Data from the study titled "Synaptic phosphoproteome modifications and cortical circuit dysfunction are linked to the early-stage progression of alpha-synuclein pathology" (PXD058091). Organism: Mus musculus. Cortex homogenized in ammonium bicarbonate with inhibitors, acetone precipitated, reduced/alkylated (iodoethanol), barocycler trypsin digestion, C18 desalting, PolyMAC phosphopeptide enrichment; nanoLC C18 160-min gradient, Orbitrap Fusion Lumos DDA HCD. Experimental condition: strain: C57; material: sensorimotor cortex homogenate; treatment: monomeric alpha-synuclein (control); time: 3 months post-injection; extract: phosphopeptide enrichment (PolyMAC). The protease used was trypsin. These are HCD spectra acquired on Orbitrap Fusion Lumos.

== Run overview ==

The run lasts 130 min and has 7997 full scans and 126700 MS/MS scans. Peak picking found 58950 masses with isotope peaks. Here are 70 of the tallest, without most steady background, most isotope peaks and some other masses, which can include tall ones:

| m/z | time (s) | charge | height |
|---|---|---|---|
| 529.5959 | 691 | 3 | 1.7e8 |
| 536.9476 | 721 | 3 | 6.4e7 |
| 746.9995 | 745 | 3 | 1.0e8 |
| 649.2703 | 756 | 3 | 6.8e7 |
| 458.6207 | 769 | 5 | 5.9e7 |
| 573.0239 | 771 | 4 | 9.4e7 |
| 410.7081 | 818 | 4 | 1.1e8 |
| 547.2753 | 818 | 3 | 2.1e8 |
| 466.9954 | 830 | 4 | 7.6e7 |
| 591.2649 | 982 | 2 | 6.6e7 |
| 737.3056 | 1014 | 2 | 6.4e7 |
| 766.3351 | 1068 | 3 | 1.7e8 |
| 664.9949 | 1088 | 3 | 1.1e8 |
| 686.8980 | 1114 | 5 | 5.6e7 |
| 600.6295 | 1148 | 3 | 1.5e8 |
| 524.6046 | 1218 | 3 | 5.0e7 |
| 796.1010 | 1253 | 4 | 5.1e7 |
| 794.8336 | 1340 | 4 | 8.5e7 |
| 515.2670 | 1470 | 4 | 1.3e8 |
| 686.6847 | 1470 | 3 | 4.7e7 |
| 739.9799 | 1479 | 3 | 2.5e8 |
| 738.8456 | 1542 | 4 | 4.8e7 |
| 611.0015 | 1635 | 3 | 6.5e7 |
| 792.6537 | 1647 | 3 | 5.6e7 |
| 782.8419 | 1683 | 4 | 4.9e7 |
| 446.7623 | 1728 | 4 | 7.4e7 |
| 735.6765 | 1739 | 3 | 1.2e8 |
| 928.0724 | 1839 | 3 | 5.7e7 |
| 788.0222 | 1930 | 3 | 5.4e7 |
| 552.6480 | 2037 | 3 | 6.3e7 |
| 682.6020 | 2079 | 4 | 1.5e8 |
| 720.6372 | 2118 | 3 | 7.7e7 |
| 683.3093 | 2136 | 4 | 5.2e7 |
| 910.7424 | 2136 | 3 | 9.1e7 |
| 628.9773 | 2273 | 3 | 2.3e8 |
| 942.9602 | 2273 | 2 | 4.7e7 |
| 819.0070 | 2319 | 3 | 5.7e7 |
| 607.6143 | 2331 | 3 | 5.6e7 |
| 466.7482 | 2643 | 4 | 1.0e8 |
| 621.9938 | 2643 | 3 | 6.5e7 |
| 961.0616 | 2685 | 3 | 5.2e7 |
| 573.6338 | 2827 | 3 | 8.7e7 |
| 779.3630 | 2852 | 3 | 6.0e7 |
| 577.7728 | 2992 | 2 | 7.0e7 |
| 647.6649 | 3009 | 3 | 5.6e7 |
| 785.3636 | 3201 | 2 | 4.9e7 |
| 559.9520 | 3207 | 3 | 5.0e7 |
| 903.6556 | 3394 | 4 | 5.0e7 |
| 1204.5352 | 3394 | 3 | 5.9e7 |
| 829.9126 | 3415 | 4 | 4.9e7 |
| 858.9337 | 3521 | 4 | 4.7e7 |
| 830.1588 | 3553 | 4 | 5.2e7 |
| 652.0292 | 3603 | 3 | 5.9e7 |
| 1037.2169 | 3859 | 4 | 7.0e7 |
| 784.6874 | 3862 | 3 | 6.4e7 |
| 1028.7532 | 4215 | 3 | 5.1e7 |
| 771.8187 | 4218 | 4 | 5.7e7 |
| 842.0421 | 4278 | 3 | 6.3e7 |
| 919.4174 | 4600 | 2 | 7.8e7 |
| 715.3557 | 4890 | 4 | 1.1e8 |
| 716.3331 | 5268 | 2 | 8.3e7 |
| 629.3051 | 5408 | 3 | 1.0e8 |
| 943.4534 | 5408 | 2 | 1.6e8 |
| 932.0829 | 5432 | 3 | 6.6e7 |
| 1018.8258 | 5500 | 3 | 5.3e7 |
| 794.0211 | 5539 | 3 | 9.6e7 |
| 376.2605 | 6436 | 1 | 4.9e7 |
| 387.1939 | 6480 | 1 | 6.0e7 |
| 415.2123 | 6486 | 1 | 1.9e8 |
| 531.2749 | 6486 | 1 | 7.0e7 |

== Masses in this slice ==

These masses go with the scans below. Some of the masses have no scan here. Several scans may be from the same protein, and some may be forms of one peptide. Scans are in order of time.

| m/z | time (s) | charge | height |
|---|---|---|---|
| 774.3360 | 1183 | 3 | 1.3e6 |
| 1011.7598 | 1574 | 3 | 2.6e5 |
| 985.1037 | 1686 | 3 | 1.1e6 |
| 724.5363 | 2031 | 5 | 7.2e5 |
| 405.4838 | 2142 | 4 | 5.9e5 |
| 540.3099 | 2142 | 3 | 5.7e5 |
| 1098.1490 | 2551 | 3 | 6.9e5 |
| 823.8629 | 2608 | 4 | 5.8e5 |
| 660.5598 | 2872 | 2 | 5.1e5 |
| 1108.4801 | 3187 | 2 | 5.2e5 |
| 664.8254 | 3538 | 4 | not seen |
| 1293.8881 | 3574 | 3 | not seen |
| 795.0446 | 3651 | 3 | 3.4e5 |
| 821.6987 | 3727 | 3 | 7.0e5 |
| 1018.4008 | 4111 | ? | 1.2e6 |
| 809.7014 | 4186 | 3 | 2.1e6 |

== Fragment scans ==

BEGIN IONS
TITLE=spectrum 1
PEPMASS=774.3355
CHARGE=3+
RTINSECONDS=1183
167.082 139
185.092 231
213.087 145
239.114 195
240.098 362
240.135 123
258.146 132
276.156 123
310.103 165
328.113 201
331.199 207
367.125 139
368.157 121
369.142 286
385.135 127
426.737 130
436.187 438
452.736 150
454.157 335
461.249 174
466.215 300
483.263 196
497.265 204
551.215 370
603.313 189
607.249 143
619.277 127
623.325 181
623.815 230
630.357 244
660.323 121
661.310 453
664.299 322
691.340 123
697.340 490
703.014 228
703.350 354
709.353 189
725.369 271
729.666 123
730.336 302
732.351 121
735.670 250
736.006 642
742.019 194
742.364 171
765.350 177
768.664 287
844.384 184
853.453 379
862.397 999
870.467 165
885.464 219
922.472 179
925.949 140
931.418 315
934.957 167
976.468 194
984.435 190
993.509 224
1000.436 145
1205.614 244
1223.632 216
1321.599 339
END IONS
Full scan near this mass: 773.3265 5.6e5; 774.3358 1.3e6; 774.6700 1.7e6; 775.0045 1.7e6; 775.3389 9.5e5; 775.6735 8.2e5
ID: QQEVTRKS[Phospho]APSS[Phospho]PTLDC[Carbamidomethyl]EK (confidence 55%); alternatively QQEVTRKSAPS[Phospho]S[Phospho]PTLDC[Carbamidomethyl]EK (confidence 40%)
The peaks do not settle the modification site.
Peak assignments for the first candidate:
y2	276.156
y3	436.187
y4	551.215
y5	664.299
y6	765.350
y7	862.397
y10 2+	607.249
y2-H2O	258.146
y7-H2O	844.384
y8-H3PO4	931.418
y8-H3PO4 2+	466.215
b2-H2O	239.114
b2-NH3	240.098
b3-H2O	368.157
b3-NH3	369.142
b6-NH3	725.369
b7-NH3	853.453
b7-H2O 2+	426.737
precursor-NH3 3+	768.664

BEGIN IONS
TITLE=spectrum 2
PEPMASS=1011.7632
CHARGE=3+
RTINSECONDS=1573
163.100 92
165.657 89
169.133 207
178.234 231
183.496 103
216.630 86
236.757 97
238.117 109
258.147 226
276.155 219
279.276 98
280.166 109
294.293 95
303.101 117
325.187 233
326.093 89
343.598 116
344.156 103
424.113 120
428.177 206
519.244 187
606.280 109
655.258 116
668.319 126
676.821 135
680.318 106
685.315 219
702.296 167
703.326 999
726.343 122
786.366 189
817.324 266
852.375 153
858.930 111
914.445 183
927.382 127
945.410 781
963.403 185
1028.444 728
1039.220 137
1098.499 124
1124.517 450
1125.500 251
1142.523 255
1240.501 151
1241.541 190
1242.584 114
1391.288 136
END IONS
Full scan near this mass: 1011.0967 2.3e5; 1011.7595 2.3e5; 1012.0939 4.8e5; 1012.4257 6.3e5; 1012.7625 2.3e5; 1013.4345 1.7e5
ID: [Acetyl]-MEEGGRDKT[Phospho]PVQSQQPSATT[Phospho]PSGADEK (confidence 65%); alternatively [Acetyl]-MEEGGRDKTPVQS[Phospho]QQPSATT[Phospho]PSGADEK (confidence 20%)
The peaks do not settle the modification site.
Peak assignments for the first candidate:
y2	276.155
y5	519.244
y6	606.280
y7	703.326
y12	1240.501
b2	303.101
b6	702.296
b7	817.324
b8	945.410
y2-H2O	258.147
y7-H2O	685.315
y8-H3PO4	786.366
y12-H3PO4	1142.523
b8-H2O	927.382
b9-H3PO4	1028.444
b10-H3PO4	1125.500
b12-H3PO4 2+	676.821
int PVQ	325.187
int QSQ	344.156
int PSGAD	428.177

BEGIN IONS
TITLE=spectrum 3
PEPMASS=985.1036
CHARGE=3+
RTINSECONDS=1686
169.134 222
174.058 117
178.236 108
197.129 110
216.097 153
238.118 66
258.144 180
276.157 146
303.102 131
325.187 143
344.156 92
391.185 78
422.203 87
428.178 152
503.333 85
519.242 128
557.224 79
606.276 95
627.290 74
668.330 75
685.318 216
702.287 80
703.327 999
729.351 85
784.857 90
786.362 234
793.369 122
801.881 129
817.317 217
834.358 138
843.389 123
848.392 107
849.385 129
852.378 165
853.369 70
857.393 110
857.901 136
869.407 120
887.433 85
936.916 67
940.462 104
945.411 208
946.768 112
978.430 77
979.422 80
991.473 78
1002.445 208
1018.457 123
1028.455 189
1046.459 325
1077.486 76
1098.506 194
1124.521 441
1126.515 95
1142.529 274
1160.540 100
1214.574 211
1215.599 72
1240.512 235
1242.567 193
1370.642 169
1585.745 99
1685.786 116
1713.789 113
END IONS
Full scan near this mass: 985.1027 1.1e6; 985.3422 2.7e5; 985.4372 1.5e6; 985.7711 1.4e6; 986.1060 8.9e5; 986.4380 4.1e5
ID: [Acetyl]-MEEGGRDKTPVQSQQPSATT[Phospho]PSGADEK (confidence 90%); alternatively [Acetyl]-MEEGGRDKTPVQSQQPS[Phospho]ATTPSGADEK (confidence 5%)
The peaks do not settle the modification site.
Peak assignments for the first candidate:
y2	276.157
y3	391.185
y5	519.242
y6	606.276
y7	703.327
y12	1240.512
y21 2+	1126.515
b1	174.058
b2	303.102
b6	702.287
b7	817.317
b8	945.411
b9	1046.459
b11	1242.567
b12	1370.642
b14	1585.745
b14 2+	793.369
b15	1713.789
b15 2+	857.393
y2-H2O	258.144
y7-H2O	685.318
y8-H3PO4	786.362
y12-H3PO4	1142.529
b9-H2O	1028.455
b14-NH3 2+	784.857
b15-H2O 2+	848.392
a15	1685.786
precursor-NH3 3+	979.422
int PV-CO	169.134
int PV	197.129
int QS	216.097
int PVQ	325.187
int QSQ	344.156
int PSGAD	428.178
int PSGADE	557.224
b15 2+ M+1	857.901

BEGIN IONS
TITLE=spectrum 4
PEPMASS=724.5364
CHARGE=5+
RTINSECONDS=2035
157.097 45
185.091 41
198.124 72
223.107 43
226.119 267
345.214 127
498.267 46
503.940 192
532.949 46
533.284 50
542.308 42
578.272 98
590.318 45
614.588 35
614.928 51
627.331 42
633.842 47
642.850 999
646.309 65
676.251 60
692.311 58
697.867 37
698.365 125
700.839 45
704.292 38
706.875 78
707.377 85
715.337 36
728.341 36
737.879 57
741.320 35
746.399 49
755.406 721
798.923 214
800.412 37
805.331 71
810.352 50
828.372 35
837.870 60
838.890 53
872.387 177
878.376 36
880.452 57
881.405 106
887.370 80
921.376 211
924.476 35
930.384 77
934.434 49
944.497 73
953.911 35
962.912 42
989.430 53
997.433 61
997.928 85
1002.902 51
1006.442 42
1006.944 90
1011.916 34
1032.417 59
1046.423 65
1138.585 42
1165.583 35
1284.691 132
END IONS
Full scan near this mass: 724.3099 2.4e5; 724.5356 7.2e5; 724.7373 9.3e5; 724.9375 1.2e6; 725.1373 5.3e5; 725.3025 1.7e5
ID: KQHS[Phospho]DPVC[Carbamidomethyl]PSHAGAGYSYSPQPSRPGSLGTSPTK (confidence 85%)
Peak assignments:
y3	345.214
y5	533.284
y6	590.318
y10	944.497
y13	1284.691
y13 2+	642.850
y14 2+	706.875
y15 2+	755.406
y15 3+	503.940
y16 2+	798.923
y16 3+	532.949
y17 2+	880.452
b5	676.251
b15 2+	805.331
b17 2+	930.384
b18 2+	1011.916
y13-H2O 2+	633.842
y14-H2O 2+	697.867
y14-NH3 2+	698.365
y15-H2O 2+	746.399
b5-H3PO4	578.272
b8-H3PO4	934.434
b12-NH3 2+	704.292
b13-H3PO4 2+	692.311
b16-H3PO4 2+	837.870
b17-H3PO4 2+	881.405
b17-H2O 2+	921.376
b18-H3PO4 2+	962.912
b18-H2O 2+	1002.902
b19-H3PO4 2+	1006.442
b19-H2O 2+	1046.423
int PS-CO	157.097
int PS	185.091
int PQ-CO	198.124
int PQ	226.119
y14 2+ M+1	707.377
b19-H3PO4 2+ M+1	1006.944

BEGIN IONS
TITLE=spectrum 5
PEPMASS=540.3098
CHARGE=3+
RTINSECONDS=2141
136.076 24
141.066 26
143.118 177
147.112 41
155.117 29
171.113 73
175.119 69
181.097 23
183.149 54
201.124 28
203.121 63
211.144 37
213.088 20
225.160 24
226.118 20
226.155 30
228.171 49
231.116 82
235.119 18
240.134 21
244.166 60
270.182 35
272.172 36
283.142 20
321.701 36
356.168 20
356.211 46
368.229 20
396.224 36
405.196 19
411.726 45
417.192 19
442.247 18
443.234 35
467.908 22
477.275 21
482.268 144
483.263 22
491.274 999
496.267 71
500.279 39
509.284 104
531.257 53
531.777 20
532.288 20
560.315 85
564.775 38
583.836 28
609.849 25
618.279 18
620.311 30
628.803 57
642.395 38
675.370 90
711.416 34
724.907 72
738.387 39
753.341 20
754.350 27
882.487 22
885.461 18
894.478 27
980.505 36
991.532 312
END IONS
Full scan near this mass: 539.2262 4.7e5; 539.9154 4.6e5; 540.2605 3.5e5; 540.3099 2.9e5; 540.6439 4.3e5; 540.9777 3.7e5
ID: GLVMVKPGSIQPHQK (confidence 99%)
Peak assignments:
y1	147.112
y4	509.284
y8	894.478
y9	991.532
y9 2+	496.267
y10 2+	560.315
y11 2+	609.849
y12 2+	675.370
y13 2+	724.907
b2	171.113
b3	270.182
y4-H2O	491.274
y5-NH3	620.311
a2	143.118

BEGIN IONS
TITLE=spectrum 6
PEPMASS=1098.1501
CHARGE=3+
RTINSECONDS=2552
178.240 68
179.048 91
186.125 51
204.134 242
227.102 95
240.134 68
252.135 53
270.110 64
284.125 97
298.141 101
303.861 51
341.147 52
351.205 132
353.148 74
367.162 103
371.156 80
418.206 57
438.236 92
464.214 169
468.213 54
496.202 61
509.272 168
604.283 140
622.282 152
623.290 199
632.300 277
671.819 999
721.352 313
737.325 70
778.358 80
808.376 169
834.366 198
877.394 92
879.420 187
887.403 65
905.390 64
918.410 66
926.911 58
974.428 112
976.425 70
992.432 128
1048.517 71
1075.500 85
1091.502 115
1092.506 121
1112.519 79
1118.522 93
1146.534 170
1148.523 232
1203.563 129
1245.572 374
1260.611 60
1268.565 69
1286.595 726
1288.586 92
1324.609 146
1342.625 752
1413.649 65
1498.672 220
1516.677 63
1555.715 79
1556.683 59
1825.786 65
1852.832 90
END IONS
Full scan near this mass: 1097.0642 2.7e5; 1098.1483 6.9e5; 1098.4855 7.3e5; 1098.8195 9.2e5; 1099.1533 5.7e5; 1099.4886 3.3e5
ID: SSTEARPGTSTAGT[Phospho]PDGPEAPPGPDASPDASFGK (confidence 99%)
Peak assignments:
y2	204.134
y3	351.205
y4	438.236
y5	509.272
y7	721.352
y8	808.376
y9	879.420
y11	1091.502
y12	1148.523
y13	1245.572
y13 2+	623.290
y14	1342.625
y14 2+	671.819
y15	1413.649
b6	632.300
b11	1075.500
b12	1146.534
b13	1203.563
y2-H2O	186.125
y10-H2O	976.425
y14-H2O	1324.609
b14-H3PO4	1286.595
b16-H3PO4	1498.672
b17-H3PO4	1555.715
b17-H3PO4 2+	778.358
b20-H3PO4	1852.832
b20-H3PO4 2+	926.911
int PE	227.102
int PPG	252.135
int PDG	270.110
int GPE	284.125
int PEA	298.141
int GPDA	341.147
int PDGP	367.162
int PDAS	371.156
int PPGPD	464.214
int PDGPE	496.202
y11 M+1	1092.506

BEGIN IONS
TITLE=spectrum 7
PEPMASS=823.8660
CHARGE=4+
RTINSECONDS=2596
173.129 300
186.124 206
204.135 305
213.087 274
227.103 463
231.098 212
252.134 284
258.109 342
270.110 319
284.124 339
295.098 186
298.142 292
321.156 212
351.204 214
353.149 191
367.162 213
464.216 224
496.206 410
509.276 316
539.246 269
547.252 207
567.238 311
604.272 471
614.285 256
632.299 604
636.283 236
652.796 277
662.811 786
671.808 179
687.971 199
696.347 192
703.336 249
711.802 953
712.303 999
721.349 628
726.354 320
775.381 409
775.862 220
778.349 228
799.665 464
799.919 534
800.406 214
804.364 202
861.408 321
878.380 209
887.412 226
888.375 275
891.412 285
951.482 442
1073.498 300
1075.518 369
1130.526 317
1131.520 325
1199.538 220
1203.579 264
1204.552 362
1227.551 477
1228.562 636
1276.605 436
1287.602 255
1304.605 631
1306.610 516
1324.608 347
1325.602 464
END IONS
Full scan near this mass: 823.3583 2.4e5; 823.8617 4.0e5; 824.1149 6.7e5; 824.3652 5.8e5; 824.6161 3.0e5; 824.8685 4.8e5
Same neutral mass as scan 6, in a different charge state. A modification may sit on another residue here, which would move the fragments between the two sites. The peaks in common include that scan's b6, b11, b13, y2, y3, y5 and y7.
ID: SSTEARPGTSTAGTPDGPEAPPGPDAS[Phospho]PDASFGK (confidence 90%)
Peak assignments:
y2	204.135
y3	351.204
y5	509.276
y7	721.349
y14 2+	711.802
b6	632.299
b9	887.412
b11	1075.518
b13	1203.579
b14	1304.605
b14 2+	652.796
y2-H2O	186.124
y7-H2O	703.336
y9-H3PO4	861.408
y11-H3PO4	1073.498
y12-H3PO4	1130.526
y13-H3PO4	1227.551
y14-H3PO4	1324.608
y14-H3PO4 2+	662.811
b3-H2O	258.109
b6-H2O	614.285
b14-NH3	1287.602
b17-H2O 2+	778.349
b19-H2O 2+	891.412
int PPG	252.134
int PDG	270.110
int GPE	284.124
int PEA	298.142
int PDGP	367.162
int PPGPD	464.216
int PDGPE	496.206
int PDGPEA	567.238
y14 2+ M+1	712.303
y13-H3PO4 M+1	1228.562
y14-H3PO4 M+1	1325.602

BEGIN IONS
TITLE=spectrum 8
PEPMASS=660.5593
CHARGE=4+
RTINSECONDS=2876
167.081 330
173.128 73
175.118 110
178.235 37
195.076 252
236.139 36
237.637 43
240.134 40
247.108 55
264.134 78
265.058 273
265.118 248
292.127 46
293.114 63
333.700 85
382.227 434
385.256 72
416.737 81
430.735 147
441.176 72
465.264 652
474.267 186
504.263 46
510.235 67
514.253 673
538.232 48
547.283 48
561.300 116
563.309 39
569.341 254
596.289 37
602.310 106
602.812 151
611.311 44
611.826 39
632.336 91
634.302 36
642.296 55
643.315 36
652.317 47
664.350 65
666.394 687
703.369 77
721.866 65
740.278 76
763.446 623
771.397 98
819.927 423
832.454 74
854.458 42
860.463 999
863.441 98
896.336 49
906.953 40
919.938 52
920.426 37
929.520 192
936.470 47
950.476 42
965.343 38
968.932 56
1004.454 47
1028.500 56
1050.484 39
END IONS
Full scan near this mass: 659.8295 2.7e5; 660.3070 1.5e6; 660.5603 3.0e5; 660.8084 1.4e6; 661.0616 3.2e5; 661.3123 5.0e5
ID: TRS[Phospho]WESSSPVDRPELEAASPTTR (confidence 60%); alternatively T[Phospho]RSWESSSPVDRPELEAASPTTR (confidence 40%)
The peaks do not settle the modification site.
Peak assignments for the first candidate:
y1	175.118
y4	474.267
y4 2+	237.637
y5	561.300
y6	632.336
y7	703.369
y12 2+	664.350
y13 2+	721.866
y14 2+	771.397
y15 2+	819.927
y16 2+	863.441
y17 2+	906.953
y18 2+	950.476
b5	740.278
b16 2+	968.932
b17 2+	1004.454
b5-H3PO4	642.296
b7-H2O	896.336
b16-H3PO4 2+	919.938

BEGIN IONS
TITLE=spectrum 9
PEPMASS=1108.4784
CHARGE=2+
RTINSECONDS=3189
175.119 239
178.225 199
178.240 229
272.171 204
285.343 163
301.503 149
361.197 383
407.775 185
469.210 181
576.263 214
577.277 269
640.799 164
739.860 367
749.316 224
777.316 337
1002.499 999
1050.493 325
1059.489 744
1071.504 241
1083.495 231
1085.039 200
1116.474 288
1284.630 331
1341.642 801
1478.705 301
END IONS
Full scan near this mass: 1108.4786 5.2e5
ID: SSYSSQHGGGVS[Phospho]PQSLSEWR (confidence 90%)
Peak assignments:
y1	175.119
y2	361.197
y4	577.277
y8	1002.499
b7	777.316
y12-H3PO4	1284.630
y13-H3PO4	1341.642
y14-H3PO4	1478.705
y14-H3PO4 2+	739.860
b12-H3PO4	1116.474
precursor-H3PO4 2+	1059.489

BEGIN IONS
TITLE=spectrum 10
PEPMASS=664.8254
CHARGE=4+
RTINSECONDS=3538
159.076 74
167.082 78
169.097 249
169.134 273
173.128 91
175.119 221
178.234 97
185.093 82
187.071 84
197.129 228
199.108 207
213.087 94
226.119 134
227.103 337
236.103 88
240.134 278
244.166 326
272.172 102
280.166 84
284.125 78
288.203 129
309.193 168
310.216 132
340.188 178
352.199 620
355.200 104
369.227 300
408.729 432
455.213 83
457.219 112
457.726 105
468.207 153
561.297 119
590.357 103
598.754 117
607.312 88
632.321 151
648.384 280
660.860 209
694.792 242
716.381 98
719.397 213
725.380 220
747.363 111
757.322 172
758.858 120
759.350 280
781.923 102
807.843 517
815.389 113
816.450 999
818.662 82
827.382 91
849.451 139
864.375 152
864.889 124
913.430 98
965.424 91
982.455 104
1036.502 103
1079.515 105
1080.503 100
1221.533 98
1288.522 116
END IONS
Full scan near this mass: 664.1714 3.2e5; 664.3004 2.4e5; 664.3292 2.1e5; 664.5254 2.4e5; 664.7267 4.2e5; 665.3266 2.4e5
ID: TPQPC[Carbamidomethyl]SRPAS[Phospho]PEPELLPELDSKK (confidence 85%)
Peak assignments:
y5	590.357
y6	719.397
y7	816.450
y7 2+	408.729
b2	199.108
b7	827.382
b12 2+	694.792
b14 2+	807.843
b15 2+	864.375
b14-H3PO4 2+	758.858
b15-H3PO4 2+	815.389
int PEL	340.188
int PELD	455.213

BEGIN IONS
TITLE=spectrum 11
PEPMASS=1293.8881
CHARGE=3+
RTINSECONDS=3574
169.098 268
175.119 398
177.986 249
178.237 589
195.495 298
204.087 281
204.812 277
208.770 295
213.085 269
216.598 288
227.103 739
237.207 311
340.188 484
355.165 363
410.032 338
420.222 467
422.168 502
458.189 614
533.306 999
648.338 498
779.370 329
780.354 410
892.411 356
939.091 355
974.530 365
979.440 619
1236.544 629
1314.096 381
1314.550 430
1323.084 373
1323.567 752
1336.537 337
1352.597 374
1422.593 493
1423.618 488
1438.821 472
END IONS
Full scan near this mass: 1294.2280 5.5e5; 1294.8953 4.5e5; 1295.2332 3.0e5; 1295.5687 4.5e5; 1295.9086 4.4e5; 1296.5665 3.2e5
ID: SN[Deamidated]GPTPELLASSPPDNKS[Phospho]PDEATAADQESEDDLSASR (confidence 85%)
Peak assignments:
y1	175.119
y4	420.222
y5	533.306
y6	648.338
y8	892.411
y9	979.440
y11	1236.544
y13	1422.593
y24 2+	1314.550
b5	458.189
y25-H3PO4 2+	1314.096
b8-H2O	779.370
b8-NH3	780.354
int PE	227.103
int PEL	340.188

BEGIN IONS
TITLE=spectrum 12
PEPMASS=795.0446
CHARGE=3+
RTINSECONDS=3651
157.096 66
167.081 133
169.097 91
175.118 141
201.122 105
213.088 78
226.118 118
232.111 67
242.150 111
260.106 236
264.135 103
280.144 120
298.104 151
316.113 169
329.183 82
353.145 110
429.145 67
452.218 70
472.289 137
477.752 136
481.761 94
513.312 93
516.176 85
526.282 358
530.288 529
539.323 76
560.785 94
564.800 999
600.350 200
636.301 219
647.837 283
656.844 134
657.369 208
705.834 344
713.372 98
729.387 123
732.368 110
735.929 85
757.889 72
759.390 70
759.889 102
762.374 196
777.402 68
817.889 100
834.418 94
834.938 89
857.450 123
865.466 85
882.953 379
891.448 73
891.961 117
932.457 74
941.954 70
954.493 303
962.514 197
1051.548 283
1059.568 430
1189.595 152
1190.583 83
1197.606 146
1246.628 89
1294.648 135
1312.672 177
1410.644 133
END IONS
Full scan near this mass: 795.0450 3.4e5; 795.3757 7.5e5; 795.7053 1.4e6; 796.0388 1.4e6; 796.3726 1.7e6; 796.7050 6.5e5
ID: VC[Carbamidomethyl]VGSPPGPGLGSS[Phospho]PPGAEGAPSLR (confidence 60%); alternatively VC[Carbamidomethyl]VGS[Phospho]PPGPGLGSSPPGAEGAPSLR (confidence 15%); alternatively VC[Carbamidomethyl]VGSPPGPGLGS[Phospho]SPPGAEGAPSLR (confidence 10%)
The peaks do not settle the modification site.
Peak assignments for the first candidate:
y1	175.118
y4	472.289
y6	600.350
y7	729.387
y9	857.450
y10	954.493
y10 2+	477.752
y11	1051.548
y11 2+	526.282
b2	260.106
y12-H3PO4 2+	560.785
y20-H3PO4 2+	891.961
a2	232.111
precursor-H3PO4 3+	762.374
int PGA	226.118

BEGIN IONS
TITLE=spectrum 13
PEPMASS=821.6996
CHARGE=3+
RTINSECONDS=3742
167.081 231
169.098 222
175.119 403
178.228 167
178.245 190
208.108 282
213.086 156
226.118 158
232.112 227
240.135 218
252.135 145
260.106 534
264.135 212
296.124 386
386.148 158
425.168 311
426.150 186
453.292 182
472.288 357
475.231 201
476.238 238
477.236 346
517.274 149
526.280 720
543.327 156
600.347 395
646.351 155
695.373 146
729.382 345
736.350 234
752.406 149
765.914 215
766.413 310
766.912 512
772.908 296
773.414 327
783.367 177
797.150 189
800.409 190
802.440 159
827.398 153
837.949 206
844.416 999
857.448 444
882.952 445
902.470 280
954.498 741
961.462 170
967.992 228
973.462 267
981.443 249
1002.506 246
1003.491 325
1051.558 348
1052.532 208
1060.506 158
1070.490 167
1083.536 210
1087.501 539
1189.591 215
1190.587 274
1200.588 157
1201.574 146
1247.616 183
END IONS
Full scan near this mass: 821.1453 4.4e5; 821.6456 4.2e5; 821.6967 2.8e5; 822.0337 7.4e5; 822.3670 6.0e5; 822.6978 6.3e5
ID: VC[Carbamidomethyl]VGS[Phospho]PPGPGLGSS[Phospho]PPGAEGAPSLR (confidence 65%); alternatively VC[Carbamidomethyl]VGS[Phospho]PPGPGLGS[Phospho]SPPGAEGAPSLR (confidence 30%)
The peaks do not settle the modification site.
Peak assignments for the first candidate:
y1	175.119
y4	472.288
y5	543.327
y6	600.347
y7	729.382
y9	857.448
y10	954.498
y11	1051.558
y11 2+	526.280
b2	260.106
y11-H2O 2+	517.274
b8-H3PO4	736.350
a2	232.112
int PGA	226.118
int PPG	252.135

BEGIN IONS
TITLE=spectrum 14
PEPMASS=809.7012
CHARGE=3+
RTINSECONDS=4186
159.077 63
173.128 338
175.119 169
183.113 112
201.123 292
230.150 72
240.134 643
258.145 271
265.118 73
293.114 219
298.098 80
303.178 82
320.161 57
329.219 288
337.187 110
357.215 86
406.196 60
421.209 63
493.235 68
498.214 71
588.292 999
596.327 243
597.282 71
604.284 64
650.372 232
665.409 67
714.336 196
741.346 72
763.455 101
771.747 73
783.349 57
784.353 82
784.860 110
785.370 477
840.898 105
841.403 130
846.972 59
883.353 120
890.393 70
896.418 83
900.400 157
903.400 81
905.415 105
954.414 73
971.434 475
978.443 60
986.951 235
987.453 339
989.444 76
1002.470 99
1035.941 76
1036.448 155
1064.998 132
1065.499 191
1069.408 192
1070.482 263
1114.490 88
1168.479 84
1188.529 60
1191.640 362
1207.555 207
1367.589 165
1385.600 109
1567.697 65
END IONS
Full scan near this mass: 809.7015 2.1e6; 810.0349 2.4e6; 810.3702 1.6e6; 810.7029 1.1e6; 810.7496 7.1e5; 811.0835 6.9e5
ID: VTGVYELSLC[Carbamidomethyl]HVADAGS[Phospho]PGMQR (confidence 99%)
Peak assignments:
y1	175.119
y2	303.178
y5	588.292
y8	883.353
y10	1069.408
y11	1168.479
y17 2+	954.414
y18 2+	1035.941
b2	201.123
b3	258.145
b4	357.215
y7-H3PO4	714.336
y8-H3PO4	785.370
y9-H3PO4	900.400
y10-H3PO4	971.434
y12-H3PO4	1207.555
y12-H3PO4 2+	604.284
y13-H3PO4	1367.589
y15-H3PO4	1567.697
y15-H3PO4 2+	784.353
y16-H3PO4 2+	840.898
y17-H3PO4 2+	905.415
y18-H3PO4 2+	986.951
y20-H3PO4 2+	1064.998
b2-H2O	183.113
b3-H2O	240.134
a2	173.128
a3	230.150
a4	329.219
int TG	159.077
int YE-CO	265.118
int YE	293.114
int C[Carbamidomethyl]H	298.098
int GVY	320.161
int YEL	406.196
int TGVY	421.209
int SLC[Carbamidomethyl]H	498.214
y15-H3PO4 2+ M+1	784.860
y16-H3PO4 2+ M+1	841.403
y18-H3PO4 2+ M+1	987.453
y18 2+ M+1	1036.448
y20-H3PO4 2+ M+1	1065.499

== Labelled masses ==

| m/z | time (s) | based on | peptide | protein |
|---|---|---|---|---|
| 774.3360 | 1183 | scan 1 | QQEVTRKS[Phospho]APSS[Phospho]PTLDC[Carbamidomethyl]EK (site uncertain) | Ndel1 |
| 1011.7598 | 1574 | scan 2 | [Acetyl]-MEEGGRDKT[Phospho]PVQSQQPSATT[Phospho]PSGADEK (site uncertain) | Psmd2 |
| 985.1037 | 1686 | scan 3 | [Acetyl]-MEEGGRDKTPVQSQQPSATT[Phospho]PSGADEK (site uncertain) | Psmd2 |
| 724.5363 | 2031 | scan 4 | KQHS[Phospho]DPVC[Carbamidomethyl]PSHAGAGYSYSPQPSRPGSLGTSPTK | Ulk2 |
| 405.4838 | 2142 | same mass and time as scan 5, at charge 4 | GLVMVKPGSIQPHQK | Tufm |
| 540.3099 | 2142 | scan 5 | GLVMVKPGSIQPHQK | Tufm |
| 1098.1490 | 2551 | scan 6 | SSTEARPGTSTAGT[Phospho]PDGPEAPPGPDASPDASFGK | Pitpnm1 |
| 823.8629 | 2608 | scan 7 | SSTEARPGTSTAGTPDGPEAPPGPDAS[Phospho]PDASFGK | Pitpnm1 |
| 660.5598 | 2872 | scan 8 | TRS[Phospho]WESSSPVDRPELEAASPTTR (site uncertain) | Zc3hc1 |
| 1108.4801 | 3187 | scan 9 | SSYSSQHGGGVS[Phospho]PQSLSEWR | Pitpnm1 |
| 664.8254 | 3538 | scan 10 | TPQPC[Carbamidomethyl]SRPAS[Phospho]PEPELLPELDSKK | Kif1a |
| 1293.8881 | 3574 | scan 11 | SN[Deamidated]GPTPELLASSPPDNKS[Phospho]PDEATAADQESEDDLSASR | Farp1 |
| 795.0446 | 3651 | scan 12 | VC[Carbamidomethyl]VGSPPGPGLGSS[Phospho]PPGAEGAPSLR (site uncertain) | Ulk2 |
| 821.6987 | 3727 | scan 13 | VC[Carbamidomethyl]VGS[Phospho]PPGPGLGSS[Phospho]PPGAEGAPSLR (site uncertain) | Ulk2 |
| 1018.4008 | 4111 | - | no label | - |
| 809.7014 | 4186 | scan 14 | VTGVYELSLC[Carbamidomethyl]HVADAGS[Phospho]PGMQR | Kif1a |

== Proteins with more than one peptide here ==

- Scans 4, 12 and 13: 2 peptides of Serine/threonine-protein kinase ULK2 (Ulk2, Q9QY01). These scans cover residues 544-577 and 768-792 of its 1037 residues.
- Scans 6, 7 and 9: 2 peptides of Membrane-associated phosphatidylinositol transfer protein 1 (Pitpnm1, O35954). These scans cover residues 274-307 and 315-334 of its 1243 residues.
- Scans 10 and 14: 2 peptides of Kinesin-like protein KIF1A (Kif1a, P33173). These scans cover residues 1326-1347 and 1528-1550 of its 1695 residues.